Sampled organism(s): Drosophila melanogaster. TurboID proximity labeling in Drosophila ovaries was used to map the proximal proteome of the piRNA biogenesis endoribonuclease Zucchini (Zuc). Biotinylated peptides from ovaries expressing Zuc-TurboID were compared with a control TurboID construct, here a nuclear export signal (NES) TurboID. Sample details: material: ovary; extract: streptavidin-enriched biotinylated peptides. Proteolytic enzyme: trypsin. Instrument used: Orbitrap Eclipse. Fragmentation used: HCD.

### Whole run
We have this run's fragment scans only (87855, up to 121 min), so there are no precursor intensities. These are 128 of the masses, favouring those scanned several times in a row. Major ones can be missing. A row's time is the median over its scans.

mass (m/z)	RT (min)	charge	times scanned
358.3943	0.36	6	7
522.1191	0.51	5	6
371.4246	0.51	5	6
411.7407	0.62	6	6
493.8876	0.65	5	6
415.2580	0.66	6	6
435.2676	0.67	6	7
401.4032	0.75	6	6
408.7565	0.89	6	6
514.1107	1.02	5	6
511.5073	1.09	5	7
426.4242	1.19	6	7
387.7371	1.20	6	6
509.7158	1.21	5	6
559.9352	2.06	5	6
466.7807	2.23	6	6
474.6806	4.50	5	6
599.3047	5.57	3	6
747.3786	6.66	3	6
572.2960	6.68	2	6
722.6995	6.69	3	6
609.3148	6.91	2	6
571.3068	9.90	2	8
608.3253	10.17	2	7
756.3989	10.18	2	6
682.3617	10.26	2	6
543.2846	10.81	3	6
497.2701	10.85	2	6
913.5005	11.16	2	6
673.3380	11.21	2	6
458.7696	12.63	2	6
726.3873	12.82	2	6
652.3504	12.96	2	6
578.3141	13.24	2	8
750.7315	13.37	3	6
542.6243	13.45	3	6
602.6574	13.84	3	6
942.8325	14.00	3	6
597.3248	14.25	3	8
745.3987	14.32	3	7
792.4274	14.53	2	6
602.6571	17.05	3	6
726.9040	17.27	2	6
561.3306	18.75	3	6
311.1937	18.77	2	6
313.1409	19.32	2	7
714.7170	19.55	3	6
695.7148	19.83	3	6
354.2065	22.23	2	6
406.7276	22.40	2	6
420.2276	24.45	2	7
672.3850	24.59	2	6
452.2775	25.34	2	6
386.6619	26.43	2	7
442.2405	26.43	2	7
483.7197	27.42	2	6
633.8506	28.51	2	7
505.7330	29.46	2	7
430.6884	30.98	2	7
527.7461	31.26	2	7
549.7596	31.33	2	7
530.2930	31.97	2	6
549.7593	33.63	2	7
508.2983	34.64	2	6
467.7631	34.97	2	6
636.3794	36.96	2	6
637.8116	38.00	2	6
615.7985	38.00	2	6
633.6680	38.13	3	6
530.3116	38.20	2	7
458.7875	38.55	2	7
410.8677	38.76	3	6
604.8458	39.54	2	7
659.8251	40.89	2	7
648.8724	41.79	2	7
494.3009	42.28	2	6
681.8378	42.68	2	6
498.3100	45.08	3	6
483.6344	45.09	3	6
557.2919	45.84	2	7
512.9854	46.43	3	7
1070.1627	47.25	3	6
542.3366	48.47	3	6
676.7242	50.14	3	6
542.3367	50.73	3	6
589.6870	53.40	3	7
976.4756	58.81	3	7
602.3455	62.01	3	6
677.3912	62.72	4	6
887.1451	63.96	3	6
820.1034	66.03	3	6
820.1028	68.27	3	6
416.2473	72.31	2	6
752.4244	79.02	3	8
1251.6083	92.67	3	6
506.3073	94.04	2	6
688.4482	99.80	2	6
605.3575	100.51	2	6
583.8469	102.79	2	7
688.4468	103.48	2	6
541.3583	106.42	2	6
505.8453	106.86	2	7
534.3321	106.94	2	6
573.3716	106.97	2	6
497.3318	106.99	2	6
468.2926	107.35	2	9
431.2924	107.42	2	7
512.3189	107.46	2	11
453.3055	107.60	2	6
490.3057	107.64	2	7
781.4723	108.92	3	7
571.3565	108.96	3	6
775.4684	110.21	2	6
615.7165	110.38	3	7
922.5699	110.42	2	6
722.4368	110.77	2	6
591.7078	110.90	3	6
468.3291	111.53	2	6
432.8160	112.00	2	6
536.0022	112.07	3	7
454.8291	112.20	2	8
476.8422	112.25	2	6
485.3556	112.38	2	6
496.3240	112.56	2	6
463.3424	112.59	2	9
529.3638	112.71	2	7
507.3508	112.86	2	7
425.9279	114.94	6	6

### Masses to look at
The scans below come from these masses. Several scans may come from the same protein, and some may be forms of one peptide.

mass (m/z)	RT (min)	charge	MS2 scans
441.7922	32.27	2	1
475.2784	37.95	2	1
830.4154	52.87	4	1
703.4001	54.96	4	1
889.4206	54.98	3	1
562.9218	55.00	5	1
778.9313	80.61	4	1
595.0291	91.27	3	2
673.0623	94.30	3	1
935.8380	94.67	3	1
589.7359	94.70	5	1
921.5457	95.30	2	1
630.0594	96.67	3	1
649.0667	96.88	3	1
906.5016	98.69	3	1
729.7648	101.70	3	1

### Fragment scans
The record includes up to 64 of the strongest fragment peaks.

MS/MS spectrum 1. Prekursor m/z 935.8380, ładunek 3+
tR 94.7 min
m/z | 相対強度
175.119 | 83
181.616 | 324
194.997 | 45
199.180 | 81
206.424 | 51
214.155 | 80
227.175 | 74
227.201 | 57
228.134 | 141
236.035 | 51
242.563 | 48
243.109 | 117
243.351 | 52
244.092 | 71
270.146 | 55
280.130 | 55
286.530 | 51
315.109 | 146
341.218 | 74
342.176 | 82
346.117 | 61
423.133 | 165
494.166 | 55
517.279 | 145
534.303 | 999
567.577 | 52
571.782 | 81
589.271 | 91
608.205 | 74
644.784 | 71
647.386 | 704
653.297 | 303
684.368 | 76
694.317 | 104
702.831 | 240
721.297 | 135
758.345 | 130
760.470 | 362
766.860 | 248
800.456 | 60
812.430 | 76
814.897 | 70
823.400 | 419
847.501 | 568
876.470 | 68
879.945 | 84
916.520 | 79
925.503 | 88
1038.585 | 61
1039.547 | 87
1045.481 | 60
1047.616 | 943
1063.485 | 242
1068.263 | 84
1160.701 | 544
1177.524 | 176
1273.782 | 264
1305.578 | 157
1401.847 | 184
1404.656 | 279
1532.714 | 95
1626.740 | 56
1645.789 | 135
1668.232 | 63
Call: DFC[Carbamidomethyl]ANLDKVNQVQIILSSILPYVR
Certainty: 99%
Identified fragments:
  175.119 y1
  199.180 internal II-CO
  227.175 internal II
  228.134 internal NL
  243.109 internal NQ
  341.218 internal VQI
  342.176 internal VNQ
  346.117 internal C[Carbamidomethyl]AN
  423.133 b3
  494.166 b4
  517.279 y4-NH3
  534.303 y4
  589.271 b10^2
  644.784 b11-NH3^2
  647.386 y5
  653.297 b11^2
  694.317 b12-NH3^2
  702.831 b12^2
  721.297 b6
  758.345 b13-NH3^2
  760.470 y6
  766.860 b13^2
  814.897 b14-NH3^2
  823.400 b14^2
  847.501 y7
  879.945 b15^2
  916.520 y8-H2O
  1045.481 b9-H2O
  1047.616 y9
  1063.485 b9
  1160.701 y10
  1177.524 b10
  1273.782 y11
  1305.578 b11
  1401.847 y12
  1404.656 b12
  1532.714 b13
  1645.789 b14

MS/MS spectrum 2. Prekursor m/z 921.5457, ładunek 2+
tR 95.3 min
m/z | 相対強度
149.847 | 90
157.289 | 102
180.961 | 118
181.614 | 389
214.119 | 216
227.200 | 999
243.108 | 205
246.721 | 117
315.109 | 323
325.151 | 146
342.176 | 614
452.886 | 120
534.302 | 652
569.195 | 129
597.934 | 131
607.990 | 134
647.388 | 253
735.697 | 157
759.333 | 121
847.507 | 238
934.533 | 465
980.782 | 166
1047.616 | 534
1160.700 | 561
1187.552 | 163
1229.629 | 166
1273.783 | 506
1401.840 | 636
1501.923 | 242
Against scan 1, the neutral mass is about 963.42 Da lighter. Recurring here: scan 1's y4, y5, y7, y9, y10, y11 and y12.
Call: VNQVQIILSSILPYVR
Certainty: 99%
Identified fragments:
  214.119 b2
  243.108 internal NQ
  325.151 b3-NH3
  342.176 b3
  534.302 y4
  647.388 y5
  847.507 y7
  934.533 y8
  1047.616 y9
  1160.700 y10
  1273.783 y11
  1401.840 y12

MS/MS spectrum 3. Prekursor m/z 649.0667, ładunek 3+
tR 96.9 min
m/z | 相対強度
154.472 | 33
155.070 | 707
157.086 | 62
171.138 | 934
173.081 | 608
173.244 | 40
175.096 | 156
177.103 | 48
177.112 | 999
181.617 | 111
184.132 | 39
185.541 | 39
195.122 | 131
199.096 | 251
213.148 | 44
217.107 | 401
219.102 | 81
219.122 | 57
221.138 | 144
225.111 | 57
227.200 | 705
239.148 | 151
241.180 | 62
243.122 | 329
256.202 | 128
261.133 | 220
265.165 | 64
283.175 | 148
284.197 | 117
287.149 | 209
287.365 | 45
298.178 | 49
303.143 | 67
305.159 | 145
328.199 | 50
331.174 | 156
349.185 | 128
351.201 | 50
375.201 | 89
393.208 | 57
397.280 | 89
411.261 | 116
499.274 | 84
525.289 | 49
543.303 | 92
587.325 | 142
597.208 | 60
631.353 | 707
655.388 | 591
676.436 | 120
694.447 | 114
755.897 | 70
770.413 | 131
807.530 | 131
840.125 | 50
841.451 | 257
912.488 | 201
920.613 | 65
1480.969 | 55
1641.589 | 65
Call: [Carbamidomethyl]-LLLPTVLLLAADPVANVR
Certainty: 70%
Also possible: none of these, 30%
Identified fragments:
  256.202 a2
  284.197 b2
  328.199 y6^2
  397.280 b3
  655.388 y6
  676.436 b6-H2O
  694.447 b6
  770.413 y7
  807.530 b7
  841.451 y8
  912.488 y9
  920.613 b8

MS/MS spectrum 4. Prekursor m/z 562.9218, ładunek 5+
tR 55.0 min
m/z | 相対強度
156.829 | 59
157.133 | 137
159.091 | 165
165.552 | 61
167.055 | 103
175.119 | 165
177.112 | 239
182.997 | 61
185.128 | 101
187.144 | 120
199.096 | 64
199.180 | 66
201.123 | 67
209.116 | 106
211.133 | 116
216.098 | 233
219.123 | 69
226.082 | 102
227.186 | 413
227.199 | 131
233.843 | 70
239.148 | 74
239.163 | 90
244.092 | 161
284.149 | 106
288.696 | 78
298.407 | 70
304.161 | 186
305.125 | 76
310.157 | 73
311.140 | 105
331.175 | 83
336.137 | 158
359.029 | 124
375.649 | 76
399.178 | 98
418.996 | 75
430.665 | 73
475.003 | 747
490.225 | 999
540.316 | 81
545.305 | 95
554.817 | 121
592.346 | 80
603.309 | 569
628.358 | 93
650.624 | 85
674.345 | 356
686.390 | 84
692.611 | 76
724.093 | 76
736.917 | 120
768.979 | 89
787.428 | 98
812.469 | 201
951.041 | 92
Call: NEDVQLRLNSIKKLSTIALALGEER
Certainty: 90%
Identified fragments:
  175.119 y1
  216.098 a2
  226.082 b2-H2O
  244.092 b2
  304.161 y2
  490.225 y4
  603.309 y5
  674.345 y6
  787.428 y7

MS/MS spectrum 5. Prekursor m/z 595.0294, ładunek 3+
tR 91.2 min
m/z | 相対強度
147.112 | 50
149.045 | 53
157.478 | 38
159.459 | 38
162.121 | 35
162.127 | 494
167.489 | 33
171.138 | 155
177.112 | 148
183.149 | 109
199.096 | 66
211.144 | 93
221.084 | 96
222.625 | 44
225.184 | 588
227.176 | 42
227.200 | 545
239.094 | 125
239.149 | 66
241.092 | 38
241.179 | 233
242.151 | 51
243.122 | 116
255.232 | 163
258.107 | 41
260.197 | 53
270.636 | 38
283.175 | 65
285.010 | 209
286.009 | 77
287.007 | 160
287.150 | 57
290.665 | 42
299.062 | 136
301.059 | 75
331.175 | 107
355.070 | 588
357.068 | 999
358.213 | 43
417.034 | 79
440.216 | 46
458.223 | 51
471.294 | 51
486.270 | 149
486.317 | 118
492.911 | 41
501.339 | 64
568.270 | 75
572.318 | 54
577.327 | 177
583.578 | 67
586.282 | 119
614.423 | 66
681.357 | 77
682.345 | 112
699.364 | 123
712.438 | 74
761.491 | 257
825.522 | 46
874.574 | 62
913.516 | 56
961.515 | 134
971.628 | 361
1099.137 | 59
Call: QTVEQLLPLFLIQLK
Certainty: 99%
Identified fragments:
  147.112 y1
  260.197 y2
  440.216 b4-H2O
  458.223 b4
  486.317 y8^2
  501.339 y4
  568.270 b5-H2O
  586.282 b5
  614.423 y5
  681.357 b6-H2O
  682.345 b6-NH3
  699.364 b6
  761.491 y6
  874.574 y7
  971.628 y8

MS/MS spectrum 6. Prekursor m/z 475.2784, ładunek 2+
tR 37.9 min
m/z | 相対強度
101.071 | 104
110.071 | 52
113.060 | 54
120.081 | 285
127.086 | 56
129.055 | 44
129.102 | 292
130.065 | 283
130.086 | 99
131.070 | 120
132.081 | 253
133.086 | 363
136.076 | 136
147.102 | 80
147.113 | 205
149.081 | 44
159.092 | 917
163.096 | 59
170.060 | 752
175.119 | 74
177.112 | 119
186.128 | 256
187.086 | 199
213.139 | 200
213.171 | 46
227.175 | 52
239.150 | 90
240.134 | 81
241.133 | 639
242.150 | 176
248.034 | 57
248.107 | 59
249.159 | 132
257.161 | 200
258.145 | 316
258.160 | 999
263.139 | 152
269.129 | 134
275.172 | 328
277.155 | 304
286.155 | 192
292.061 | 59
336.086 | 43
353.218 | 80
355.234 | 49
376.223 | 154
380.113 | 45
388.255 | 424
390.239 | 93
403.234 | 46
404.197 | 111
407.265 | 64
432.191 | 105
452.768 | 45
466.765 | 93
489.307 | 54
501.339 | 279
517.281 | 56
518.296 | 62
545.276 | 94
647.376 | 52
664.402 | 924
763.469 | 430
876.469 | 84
Call: WVYLLQK
Certainty: 99%
Identified fragments:
  101.071 Imm-Q
  129.102 y1-H2O
  130.086 y1-NH3
  136.076 Imm-Y
  147.113 y1
  159.092 Imm-W
  227.175 internal LL
  242.150 internal LQ
  249.159 internal YL-CO
  257.161 y2-H2O
  258.145 y2-NH3
  258.160 a2
  263.139 internal VY
  275.172 y2
  277.155 internal YL
  286.155 b2
  355.234 internal LLQ
  376.223 internal VYL
  388.255 y3
  390.239 internal YLL
  466.765 parent-NH3^2
  489.307 internal VYLL
  501.339 y4
  518.296 internal YLLQ
  647.376 y5-NH3
  664.402 y5
  763.469 y6

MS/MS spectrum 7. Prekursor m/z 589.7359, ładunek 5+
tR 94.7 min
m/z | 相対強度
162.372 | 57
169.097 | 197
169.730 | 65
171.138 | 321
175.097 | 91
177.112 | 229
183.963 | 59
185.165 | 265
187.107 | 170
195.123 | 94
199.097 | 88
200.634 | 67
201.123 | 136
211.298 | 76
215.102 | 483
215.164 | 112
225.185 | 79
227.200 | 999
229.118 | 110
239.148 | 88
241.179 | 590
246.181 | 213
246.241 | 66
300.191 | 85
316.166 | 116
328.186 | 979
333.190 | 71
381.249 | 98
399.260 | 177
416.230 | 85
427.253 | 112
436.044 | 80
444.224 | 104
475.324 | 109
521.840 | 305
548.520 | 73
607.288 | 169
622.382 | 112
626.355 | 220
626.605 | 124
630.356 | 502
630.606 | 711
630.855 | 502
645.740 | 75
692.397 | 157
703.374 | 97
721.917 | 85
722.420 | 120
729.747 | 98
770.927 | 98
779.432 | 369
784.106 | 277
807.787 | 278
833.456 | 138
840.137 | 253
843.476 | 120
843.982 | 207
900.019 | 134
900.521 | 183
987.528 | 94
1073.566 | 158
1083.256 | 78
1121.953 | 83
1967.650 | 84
Call: VDLVPAFQYLLKDAEAEVRAAVATKVK
Certainty: 99%
Identified fragments:
  187.107 a2
  215.102 b2
  246.181 y2
  300.191 a3
  316.166 internal PAF
  328.186 b3
  381.249 internal LVPA
  399.260 a4
  427.253 b4
  444.224 internal PAFQ
  475.324 y4
  521.840 y10^2
  607.288 internal PAFQY
  692.397 y19^3
  721.917 y14^2
  722.420 y14^2+i
  779.432 y15^2
  784.106 y21^3
  807.787 y22^3
  840.137 y23^3
  843.476 y16^2
  843.982 y16^2+i
  900.019 y17^2
  900.521 y17^2+i

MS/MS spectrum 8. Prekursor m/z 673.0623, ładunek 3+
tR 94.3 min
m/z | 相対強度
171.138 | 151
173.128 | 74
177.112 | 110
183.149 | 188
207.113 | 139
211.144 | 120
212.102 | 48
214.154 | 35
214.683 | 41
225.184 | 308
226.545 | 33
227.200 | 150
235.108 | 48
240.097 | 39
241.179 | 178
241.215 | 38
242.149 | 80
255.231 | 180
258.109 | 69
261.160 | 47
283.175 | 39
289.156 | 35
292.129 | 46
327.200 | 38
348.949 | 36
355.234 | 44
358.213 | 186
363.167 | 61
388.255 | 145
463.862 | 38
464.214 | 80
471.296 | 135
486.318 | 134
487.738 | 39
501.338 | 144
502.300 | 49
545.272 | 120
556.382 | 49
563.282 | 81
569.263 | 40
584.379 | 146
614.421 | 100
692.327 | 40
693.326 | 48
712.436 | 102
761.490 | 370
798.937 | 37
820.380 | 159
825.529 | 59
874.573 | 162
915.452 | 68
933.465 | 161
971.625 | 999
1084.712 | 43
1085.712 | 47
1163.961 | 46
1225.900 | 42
Relative to scan 5, the neutral mass is about 234.10 Da heavier. The peaks in common include that scan's y4, y5, y6, y7, y8 and y8^2. Shifted by that mass: that scan's b4 to 692.327 (b6 here), b5 to 820.380 (b7 here), b6 to 933.465 (b8 here).
Call: AYQTVEQLLPLFLIQLK
Certainty: 99%
Identified fragments:
  183.149 internal LP-CO
  207.113 a2
  211.144 internal LP
  214.154 internal QL-CO
  235.108 b2
  240.097 internal EQ-H2O
  242.149 internal QL
  258.109 internal EQ
  261.160 internal LF
  292.129 internal YQ
  355.234 internal QLL
  358.213 internal PLF
  363.167 b3
  388.255 y3
  464.214 b4
  471.296 internal LPLF
  486.318 y8^2
  501.338 y4
  502.300 internal FLIQ
  545.272 b5-H2O
  563.282 b5
  584.379 internal PLFLI
  614.421 y5
  692.327 b6
  712.436 internal PLFLIQ
  761.490 y6
  820.380 b7
  874.573 y7
  915.452 b8-H2O
  933.465 b8
  971.625 y8
  1084.712 y9
  1085.712 y9+i

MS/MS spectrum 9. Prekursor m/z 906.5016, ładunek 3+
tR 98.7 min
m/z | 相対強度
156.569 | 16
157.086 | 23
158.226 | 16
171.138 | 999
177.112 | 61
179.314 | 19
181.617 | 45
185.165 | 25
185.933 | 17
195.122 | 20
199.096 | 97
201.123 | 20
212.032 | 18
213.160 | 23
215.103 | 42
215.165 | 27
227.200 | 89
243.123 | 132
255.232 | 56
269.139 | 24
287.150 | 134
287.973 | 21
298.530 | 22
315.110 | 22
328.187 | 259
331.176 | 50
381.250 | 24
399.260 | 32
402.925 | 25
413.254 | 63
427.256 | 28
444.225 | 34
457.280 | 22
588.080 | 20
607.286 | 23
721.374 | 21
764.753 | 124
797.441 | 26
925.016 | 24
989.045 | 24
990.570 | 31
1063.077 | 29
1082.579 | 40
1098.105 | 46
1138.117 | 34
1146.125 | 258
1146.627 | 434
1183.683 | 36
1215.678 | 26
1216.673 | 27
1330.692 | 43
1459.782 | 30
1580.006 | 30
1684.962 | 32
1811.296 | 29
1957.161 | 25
Relative to scan 7, the neutral mass is about 227.16 Da lighter. The peaks in common include scan 7's b2, b3 and b4.
Call: VDLVPAFQYLLKDAEAEVRAAVATK
Certainty: 90%
Identified fragments:
  201.123 y4-NH3^2
  215.103 b2
  328.187 b3
  381.250 internal LVPA
  399.260 a4
  427.256 b4
  444.225 internal PAFQ
  607.286 internal PAFQY
  797.441 y22^3
  1146.125 y21^2
  1146.627 b10
  1215.678 y12
  1216.673 y12+i
  1330.692 y13
  1684.962 y16

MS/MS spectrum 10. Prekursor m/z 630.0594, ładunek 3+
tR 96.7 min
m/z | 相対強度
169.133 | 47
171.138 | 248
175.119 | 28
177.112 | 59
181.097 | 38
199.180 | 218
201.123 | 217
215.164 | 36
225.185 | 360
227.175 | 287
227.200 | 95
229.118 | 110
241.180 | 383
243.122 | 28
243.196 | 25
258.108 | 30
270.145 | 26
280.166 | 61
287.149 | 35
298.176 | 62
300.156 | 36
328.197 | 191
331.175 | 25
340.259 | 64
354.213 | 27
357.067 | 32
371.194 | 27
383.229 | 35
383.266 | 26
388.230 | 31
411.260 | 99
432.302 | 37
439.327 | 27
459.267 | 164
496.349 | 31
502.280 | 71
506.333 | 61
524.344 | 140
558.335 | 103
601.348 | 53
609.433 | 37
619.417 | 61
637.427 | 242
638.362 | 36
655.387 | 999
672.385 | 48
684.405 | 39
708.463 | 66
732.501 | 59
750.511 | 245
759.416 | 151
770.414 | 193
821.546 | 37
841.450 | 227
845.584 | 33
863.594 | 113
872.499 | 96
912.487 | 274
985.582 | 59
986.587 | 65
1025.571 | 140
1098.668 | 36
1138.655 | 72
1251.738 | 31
Call: LLLPTVLLLAADPVANVR
Certainty: 99%
Identified fragments:
  175.119 y1
  199.180 a2
  201.123 internal TV
  227.175 b2
  258.108 internal AAD
  280.166 internal PTV-H2O
  298.176 internal PTV
  328.197 y6^2
  340.259 b3
  371.194 internal LAAD
  388.230 y3
  411.260 internal LPTV
  439.327 internal VLLL
  459.267 y4
  524.344 internal PTVLL
  558.335 y5
  609.433 a6
  619.417 b6-H2O
  637.427 b6
  638.362 y6-NH3
  655.387 y6
  732.501 b7-H2O
  750.511 b7
  770.414 y7
  841.450 y8
  845.584 b8-H2O
  863.594 b8
  912.487 y9
  1025.571 y10
  1138.655 y11
  1251.738 y12

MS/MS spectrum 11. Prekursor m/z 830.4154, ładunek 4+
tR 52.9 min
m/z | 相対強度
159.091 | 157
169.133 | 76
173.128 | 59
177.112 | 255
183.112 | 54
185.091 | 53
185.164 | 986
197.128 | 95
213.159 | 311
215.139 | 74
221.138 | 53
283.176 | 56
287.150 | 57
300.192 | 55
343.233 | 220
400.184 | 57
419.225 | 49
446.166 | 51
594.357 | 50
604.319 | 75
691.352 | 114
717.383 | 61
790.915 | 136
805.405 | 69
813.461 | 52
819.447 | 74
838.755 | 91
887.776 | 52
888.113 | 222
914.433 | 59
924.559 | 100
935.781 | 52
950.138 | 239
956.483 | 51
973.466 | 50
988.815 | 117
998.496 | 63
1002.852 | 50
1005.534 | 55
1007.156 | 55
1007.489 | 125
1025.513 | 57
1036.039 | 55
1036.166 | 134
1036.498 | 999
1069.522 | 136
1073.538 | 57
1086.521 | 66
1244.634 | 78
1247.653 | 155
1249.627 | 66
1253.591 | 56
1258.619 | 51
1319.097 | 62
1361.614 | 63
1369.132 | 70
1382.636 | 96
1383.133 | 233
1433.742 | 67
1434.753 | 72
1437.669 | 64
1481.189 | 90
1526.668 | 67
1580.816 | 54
Call: LVSGDWFTSRTSAC[Carbamidomethyl]GLFSVC[Carbamidomethyl]YPRVTQPVK
Certainty: 90%
Identified fragments:
  159.091 Imm-W
  169.133 internal PV-CO
  185.164 a2
  197.128 internal PV
  213.159 b2
  300.192 b3
  343.233 y3
  446.166 internal SGDW
  717.383 y12^2
  790.915 y13^2
  838.755 y22^3
  887.776 y23^3
  924.559 y8
  1007.156 y26^3
  1007.489 y26^3+i
  1036.166 y27^3
  1036.498 b19^2
  1247.653 y10
  1433.742 y12
  1434.753 y12+i
  1580.816 y13

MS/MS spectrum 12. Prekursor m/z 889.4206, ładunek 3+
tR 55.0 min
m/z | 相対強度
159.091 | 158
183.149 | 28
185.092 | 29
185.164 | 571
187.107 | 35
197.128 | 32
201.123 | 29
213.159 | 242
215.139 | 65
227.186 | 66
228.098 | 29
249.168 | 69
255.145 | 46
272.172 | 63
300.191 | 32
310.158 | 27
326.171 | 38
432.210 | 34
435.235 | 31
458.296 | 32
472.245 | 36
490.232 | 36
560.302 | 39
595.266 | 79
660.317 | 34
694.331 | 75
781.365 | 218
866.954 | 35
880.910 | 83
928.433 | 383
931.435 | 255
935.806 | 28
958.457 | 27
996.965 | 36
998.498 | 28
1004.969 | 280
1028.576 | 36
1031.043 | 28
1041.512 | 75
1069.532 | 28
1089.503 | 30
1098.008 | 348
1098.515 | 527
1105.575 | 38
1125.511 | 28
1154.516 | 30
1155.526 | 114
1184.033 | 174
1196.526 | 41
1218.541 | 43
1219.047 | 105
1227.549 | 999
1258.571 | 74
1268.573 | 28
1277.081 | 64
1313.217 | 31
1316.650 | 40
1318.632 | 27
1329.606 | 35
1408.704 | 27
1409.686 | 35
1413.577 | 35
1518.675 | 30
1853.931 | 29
Relative to scan 11, the neutral mass is about 652.39 Da lighter. Recurring here: scan 11's b2 and b3. Moved by the same mass: scan 11's y8 to 272.172 (y2 here), y10 to 595.266 (y4 here), y12 to 781.365 (y6 here), y13 to 928.433 (y7 here).
Call: LVSGDWFTSRTSAC[Carbamidomethyl]GLFSVC[Carbamidomethyl]YPR
Certainty: 99%
Identified fragments:
  159.091 Imm-W
  185.164 a2
  187.107 internal VS
  213.159 b2
  255.145 y2-NH3
  272.172 y2
  300.191 b3
  435.235 y3
  472.245 b5
  595.266 y4
  660.317 b12-H2O^2
  694.331 y5
  781.365 y6
  880.910 y15^2
  928.433 y7
  931.435 y16^2
  1004.969 y17^2
  1041.512 y8
  1089.503 y18-NH3^2
  1098.008 y18^2
  1098.515 y18^2+i
  1155.526 y19^2
  1184.033 y20^2
  1218.541 y21-H2O^2
  1219.047 y21-NH3^2
  1227.549 y21^2
  1258.571 y10
  1268.573 y22-NH3^2
  1277.081 y22^2
  1329.606 y11

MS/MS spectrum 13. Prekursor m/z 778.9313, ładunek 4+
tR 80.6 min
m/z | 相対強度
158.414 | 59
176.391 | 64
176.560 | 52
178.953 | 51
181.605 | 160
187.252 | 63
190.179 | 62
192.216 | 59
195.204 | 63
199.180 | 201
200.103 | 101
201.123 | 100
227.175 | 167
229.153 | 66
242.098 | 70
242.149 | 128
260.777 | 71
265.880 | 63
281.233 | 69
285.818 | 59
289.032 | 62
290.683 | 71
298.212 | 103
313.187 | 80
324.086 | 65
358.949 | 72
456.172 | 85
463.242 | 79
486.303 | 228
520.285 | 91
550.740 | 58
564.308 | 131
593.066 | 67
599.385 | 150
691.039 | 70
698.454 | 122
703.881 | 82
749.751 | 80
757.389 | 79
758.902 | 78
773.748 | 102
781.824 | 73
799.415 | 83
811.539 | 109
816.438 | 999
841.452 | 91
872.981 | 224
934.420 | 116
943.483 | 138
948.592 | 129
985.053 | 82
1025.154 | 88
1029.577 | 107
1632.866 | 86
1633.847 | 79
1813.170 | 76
Call: LLAVEAC[Carbamidomethyl]VSIAQLLPQDDVEHLVLPTLR
Certainty: 90%
Identified fragments:
  199.180 a2
  200.103 internal AQ
  201.123 internal SI
  227.175 b2
  242.149 internal QL
  298.212 b3
  313.187 internal IAQ
  456.172 internal PQDD
  486.303 y4
  599.385 y5
  698.454 y6
  703.881 y12^2
  757.389 b7
  758.902 y13-H2O^2
  811.539 y7
  816.438 y14^2
  872.981 y15^2
  943.483 b9
  948.592 y8

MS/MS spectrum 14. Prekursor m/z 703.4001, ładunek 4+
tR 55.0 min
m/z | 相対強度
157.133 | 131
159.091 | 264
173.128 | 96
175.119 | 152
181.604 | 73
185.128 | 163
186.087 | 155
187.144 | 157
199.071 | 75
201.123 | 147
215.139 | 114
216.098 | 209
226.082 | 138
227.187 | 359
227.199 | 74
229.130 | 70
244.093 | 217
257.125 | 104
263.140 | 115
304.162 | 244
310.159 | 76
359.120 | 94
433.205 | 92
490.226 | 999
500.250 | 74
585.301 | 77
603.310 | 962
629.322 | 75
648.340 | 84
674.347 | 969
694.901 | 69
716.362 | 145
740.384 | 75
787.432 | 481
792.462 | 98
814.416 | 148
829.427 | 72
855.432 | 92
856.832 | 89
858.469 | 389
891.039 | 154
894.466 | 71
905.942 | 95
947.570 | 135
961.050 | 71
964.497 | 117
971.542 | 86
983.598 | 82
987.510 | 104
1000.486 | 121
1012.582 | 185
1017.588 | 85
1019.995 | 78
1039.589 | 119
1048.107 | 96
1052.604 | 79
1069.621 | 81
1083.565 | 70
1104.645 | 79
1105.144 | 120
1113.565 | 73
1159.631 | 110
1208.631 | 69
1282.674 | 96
The same neutral mass as scan 4, at another charge and at about the same time. Recurring here: that scan's b2, y1, y2, y4, y5, y6 and y7.
Call: NEDVQLRLNSIKKLSTIALALGEER
Certainty: 99%
Identified fragments:
  157.133 internal IA-CO
  173.128 internal SI-CO
  175.119 y1
  185.128 internal IA
  187.144 internal TI-CO
  201.123 internal SI
  215.139 internal TI
  216.098 a2
  226.082 b2-H2O
  244.093 b2
  304.162 y2
  359.120 b3
  433.205 y3
  490.226 y4
  585.301 b10^2
  603.310 y5
  674.347 y6
  787.432 y7
  855.432 b7
  858.469 y8
  1012.582 b18^2
  1048.107 y19-NH3^2
  1104.645 b20^2
  1105.144 b20^2+i
  1159.631 y11
  1282.674 b11

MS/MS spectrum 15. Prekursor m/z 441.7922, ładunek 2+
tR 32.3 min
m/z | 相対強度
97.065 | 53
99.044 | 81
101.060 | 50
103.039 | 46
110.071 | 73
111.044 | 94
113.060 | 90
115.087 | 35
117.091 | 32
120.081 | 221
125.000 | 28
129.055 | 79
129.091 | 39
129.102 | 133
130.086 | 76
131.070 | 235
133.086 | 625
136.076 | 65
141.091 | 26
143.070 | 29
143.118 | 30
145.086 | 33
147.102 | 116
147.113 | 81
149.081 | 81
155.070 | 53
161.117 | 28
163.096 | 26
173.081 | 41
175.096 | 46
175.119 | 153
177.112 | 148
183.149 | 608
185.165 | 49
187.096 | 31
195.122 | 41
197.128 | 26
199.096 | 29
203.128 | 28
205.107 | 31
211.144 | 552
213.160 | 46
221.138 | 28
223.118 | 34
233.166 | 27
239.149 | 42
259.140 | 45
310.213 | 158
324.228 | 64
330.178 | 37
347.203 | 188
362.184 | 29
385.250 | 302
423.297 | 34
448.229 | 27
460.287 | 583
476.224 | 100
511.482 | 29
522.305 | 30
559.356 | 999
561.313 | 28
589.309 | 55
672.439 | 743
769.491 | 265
Call: LPLVIATR
Certainty: 99%
Identified fragments:
  175.119 y1
  183.149 a2
  185.165 internal LV-CO
  211.144 b2
  213.160 internal LV
  259.140 y2-NH3
  310.213 internal PLV
  324.228 b3
  330.178 y3-NH3
  347.203 y3
  385.250 y7^2
  423.297 b4
  460.287 y4
  559.356 y5
  672.439 y6
  769.491 y7

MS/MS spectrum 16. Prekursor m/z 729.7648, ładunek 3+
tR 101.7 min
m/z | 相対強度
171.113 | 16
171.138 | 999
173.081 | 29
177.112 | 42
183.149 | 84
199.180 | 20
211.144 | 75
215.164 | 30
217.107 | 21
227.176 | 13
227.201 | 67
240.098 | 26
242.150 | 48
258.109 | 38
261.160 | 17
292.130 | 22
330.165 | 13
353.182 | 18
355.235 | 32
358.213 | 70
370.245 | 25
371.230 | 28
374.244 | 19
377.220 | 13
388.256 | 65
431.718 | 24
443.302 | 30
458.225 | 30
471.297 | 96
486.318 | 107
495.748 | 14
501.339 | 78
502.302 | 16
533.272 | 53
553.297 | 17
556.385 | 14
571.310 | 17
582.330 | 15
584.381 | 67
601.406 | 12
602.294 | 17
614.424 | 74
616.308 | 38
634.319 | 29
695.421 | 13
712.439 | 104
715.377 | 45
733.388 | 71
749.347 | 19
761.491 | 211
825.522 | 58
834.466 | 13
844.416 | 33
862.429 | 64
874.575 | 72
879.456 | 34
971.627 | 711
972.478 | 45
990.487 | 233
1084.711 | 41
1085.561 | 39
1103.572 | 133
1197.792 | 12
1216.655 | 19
Compared with scan 8, the neutral mass is about 170.11 Da heavier. Recurring here: that scan's y3, y4, y5, y6, y7, y8, y8^2 and y9. Shifted by that mass: scan 8's b3 to 533.272 (b5 here), b4 to 634.319 (b6 here), b5 to 733.388 (b7 here), b6 to 862.429 (b8 here), b7 to 990.487 (b9 here).
Call: LGAYQTVEQLLPLFLIQLK
Certainty: 99%
Identified fragments:
  171.113 b2
  183.149 internal LP-CO
  199.180 internal LL-CO
  211.144 internal LP
  227.176 internal LL
  240.098 internal EQ-H2O
  242.150 b3
  258.109 internal EQ
  261.160 internal LF
  292.130 internal YQ
  330.165 internal TVE
  355.235 internal QLL
  358.213 internal PLF
  370.245 y3-H2O
  371.230 y3-NH3
  374.244 internal LFL
  388.256 y3
  458.225 internal QTVE
  471.297 internal LPLF
  486.318 y8^2
  501.339 y4
  502.302 internal FLIQ
  533.272 b5
  584.381 internal PLFLI
  614.424 y5
  616.308 b6-H2O
  634.319 b6
  712.439 internal PLFLIQ
  715.377 b7-H2O
  733.388 b7
  761.491 y6
  844.416 b8-H2O
  862.429 b8
  874.575 y7
  971.627 y8
  972.478 b9-H2O
  990.487 b9
  1084.711 y9
  1085.561 b10-H2O
  1103.572 b10
  1197.792 y10
  1216.655 b11

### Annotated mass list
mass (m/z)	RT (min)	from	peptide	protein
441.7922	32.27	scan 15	LPLVIATR	Tina-1
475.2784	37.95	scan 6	WVYLLQK	Tina-1
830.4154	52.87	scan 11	LVSGDWFTSRTSAC[Carbamidomethyl]GLFSVC[Carbamidomethyl]YPRVTQPVK	Pp2A-29B
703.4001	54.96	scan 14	NEDVQLRLNSIKKLSTIALALGEER	Pp2A-29B
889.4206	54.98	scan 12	LVSGDWFTSRTSAC[Carbamidomethyl]GLFSVC[Carbamidomethyl]YPR	Pp2A-29B
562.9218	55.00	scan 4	NEDVQLRLNSIKKLSTIALALGEER	Pp2A-29B
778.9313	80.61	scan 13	LLAVEAC[Carbamidomethyl]VSIAQLLPQDDVEHLVLPTLR	Pp2A-29B
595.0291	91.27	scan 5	QTVEQLLPLFLIQLK	Pp2A-29B
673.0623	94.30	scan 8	AYQTVEQLLPLFLIQLK	Pp2A-29B
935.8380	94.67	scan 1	DFC[Carbamidomethyl]ANLDKVNQVQIILSSILPYVR	Pp2A-29B
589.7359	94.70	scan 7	VDLVPAFQYLLKDAEAEVRAAVATKVK	Pp2A-29B
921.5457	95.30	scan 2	VNQVQIILSSILPYVR	Pp2A-29B
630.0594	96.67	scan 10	LLLPTVLLLAADPVANVR	Pp2A-29B
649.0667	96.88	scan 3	[Carbamidomethyl]-LLLPTVLLLAADPVANVR (uncertain)	Pp2A-29B, if the peptide is right
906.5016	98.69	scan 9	VDLVPAFQYLLKDAEAEVRAAVATK	Pp2A-29B
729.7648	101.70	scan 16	LGAYQTVEQLLPLFLIQLK	Pp2A-29B

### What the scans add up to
- Scans 1, 2, 4, 5, 7, 8, 9, 10, 11, 12, 13, 14 and 16: 12 peptides of Serine/threonine-protein phosphatase PP2A 65 kDa regulatory subunit (Pp2A-29B, P36179). These scans cover residues 24-48, 137-165, 224-251, 283-333, 358-376 and 522-539 of its 591 residues. Scan 3 may belong here too.
- Scans 6 and 15: 2 peptides of Troponin C-akin-1 protein (Tina-1, Q9W0Y1). These scans cover residues 50-57 and 117-123 of its 167 residues.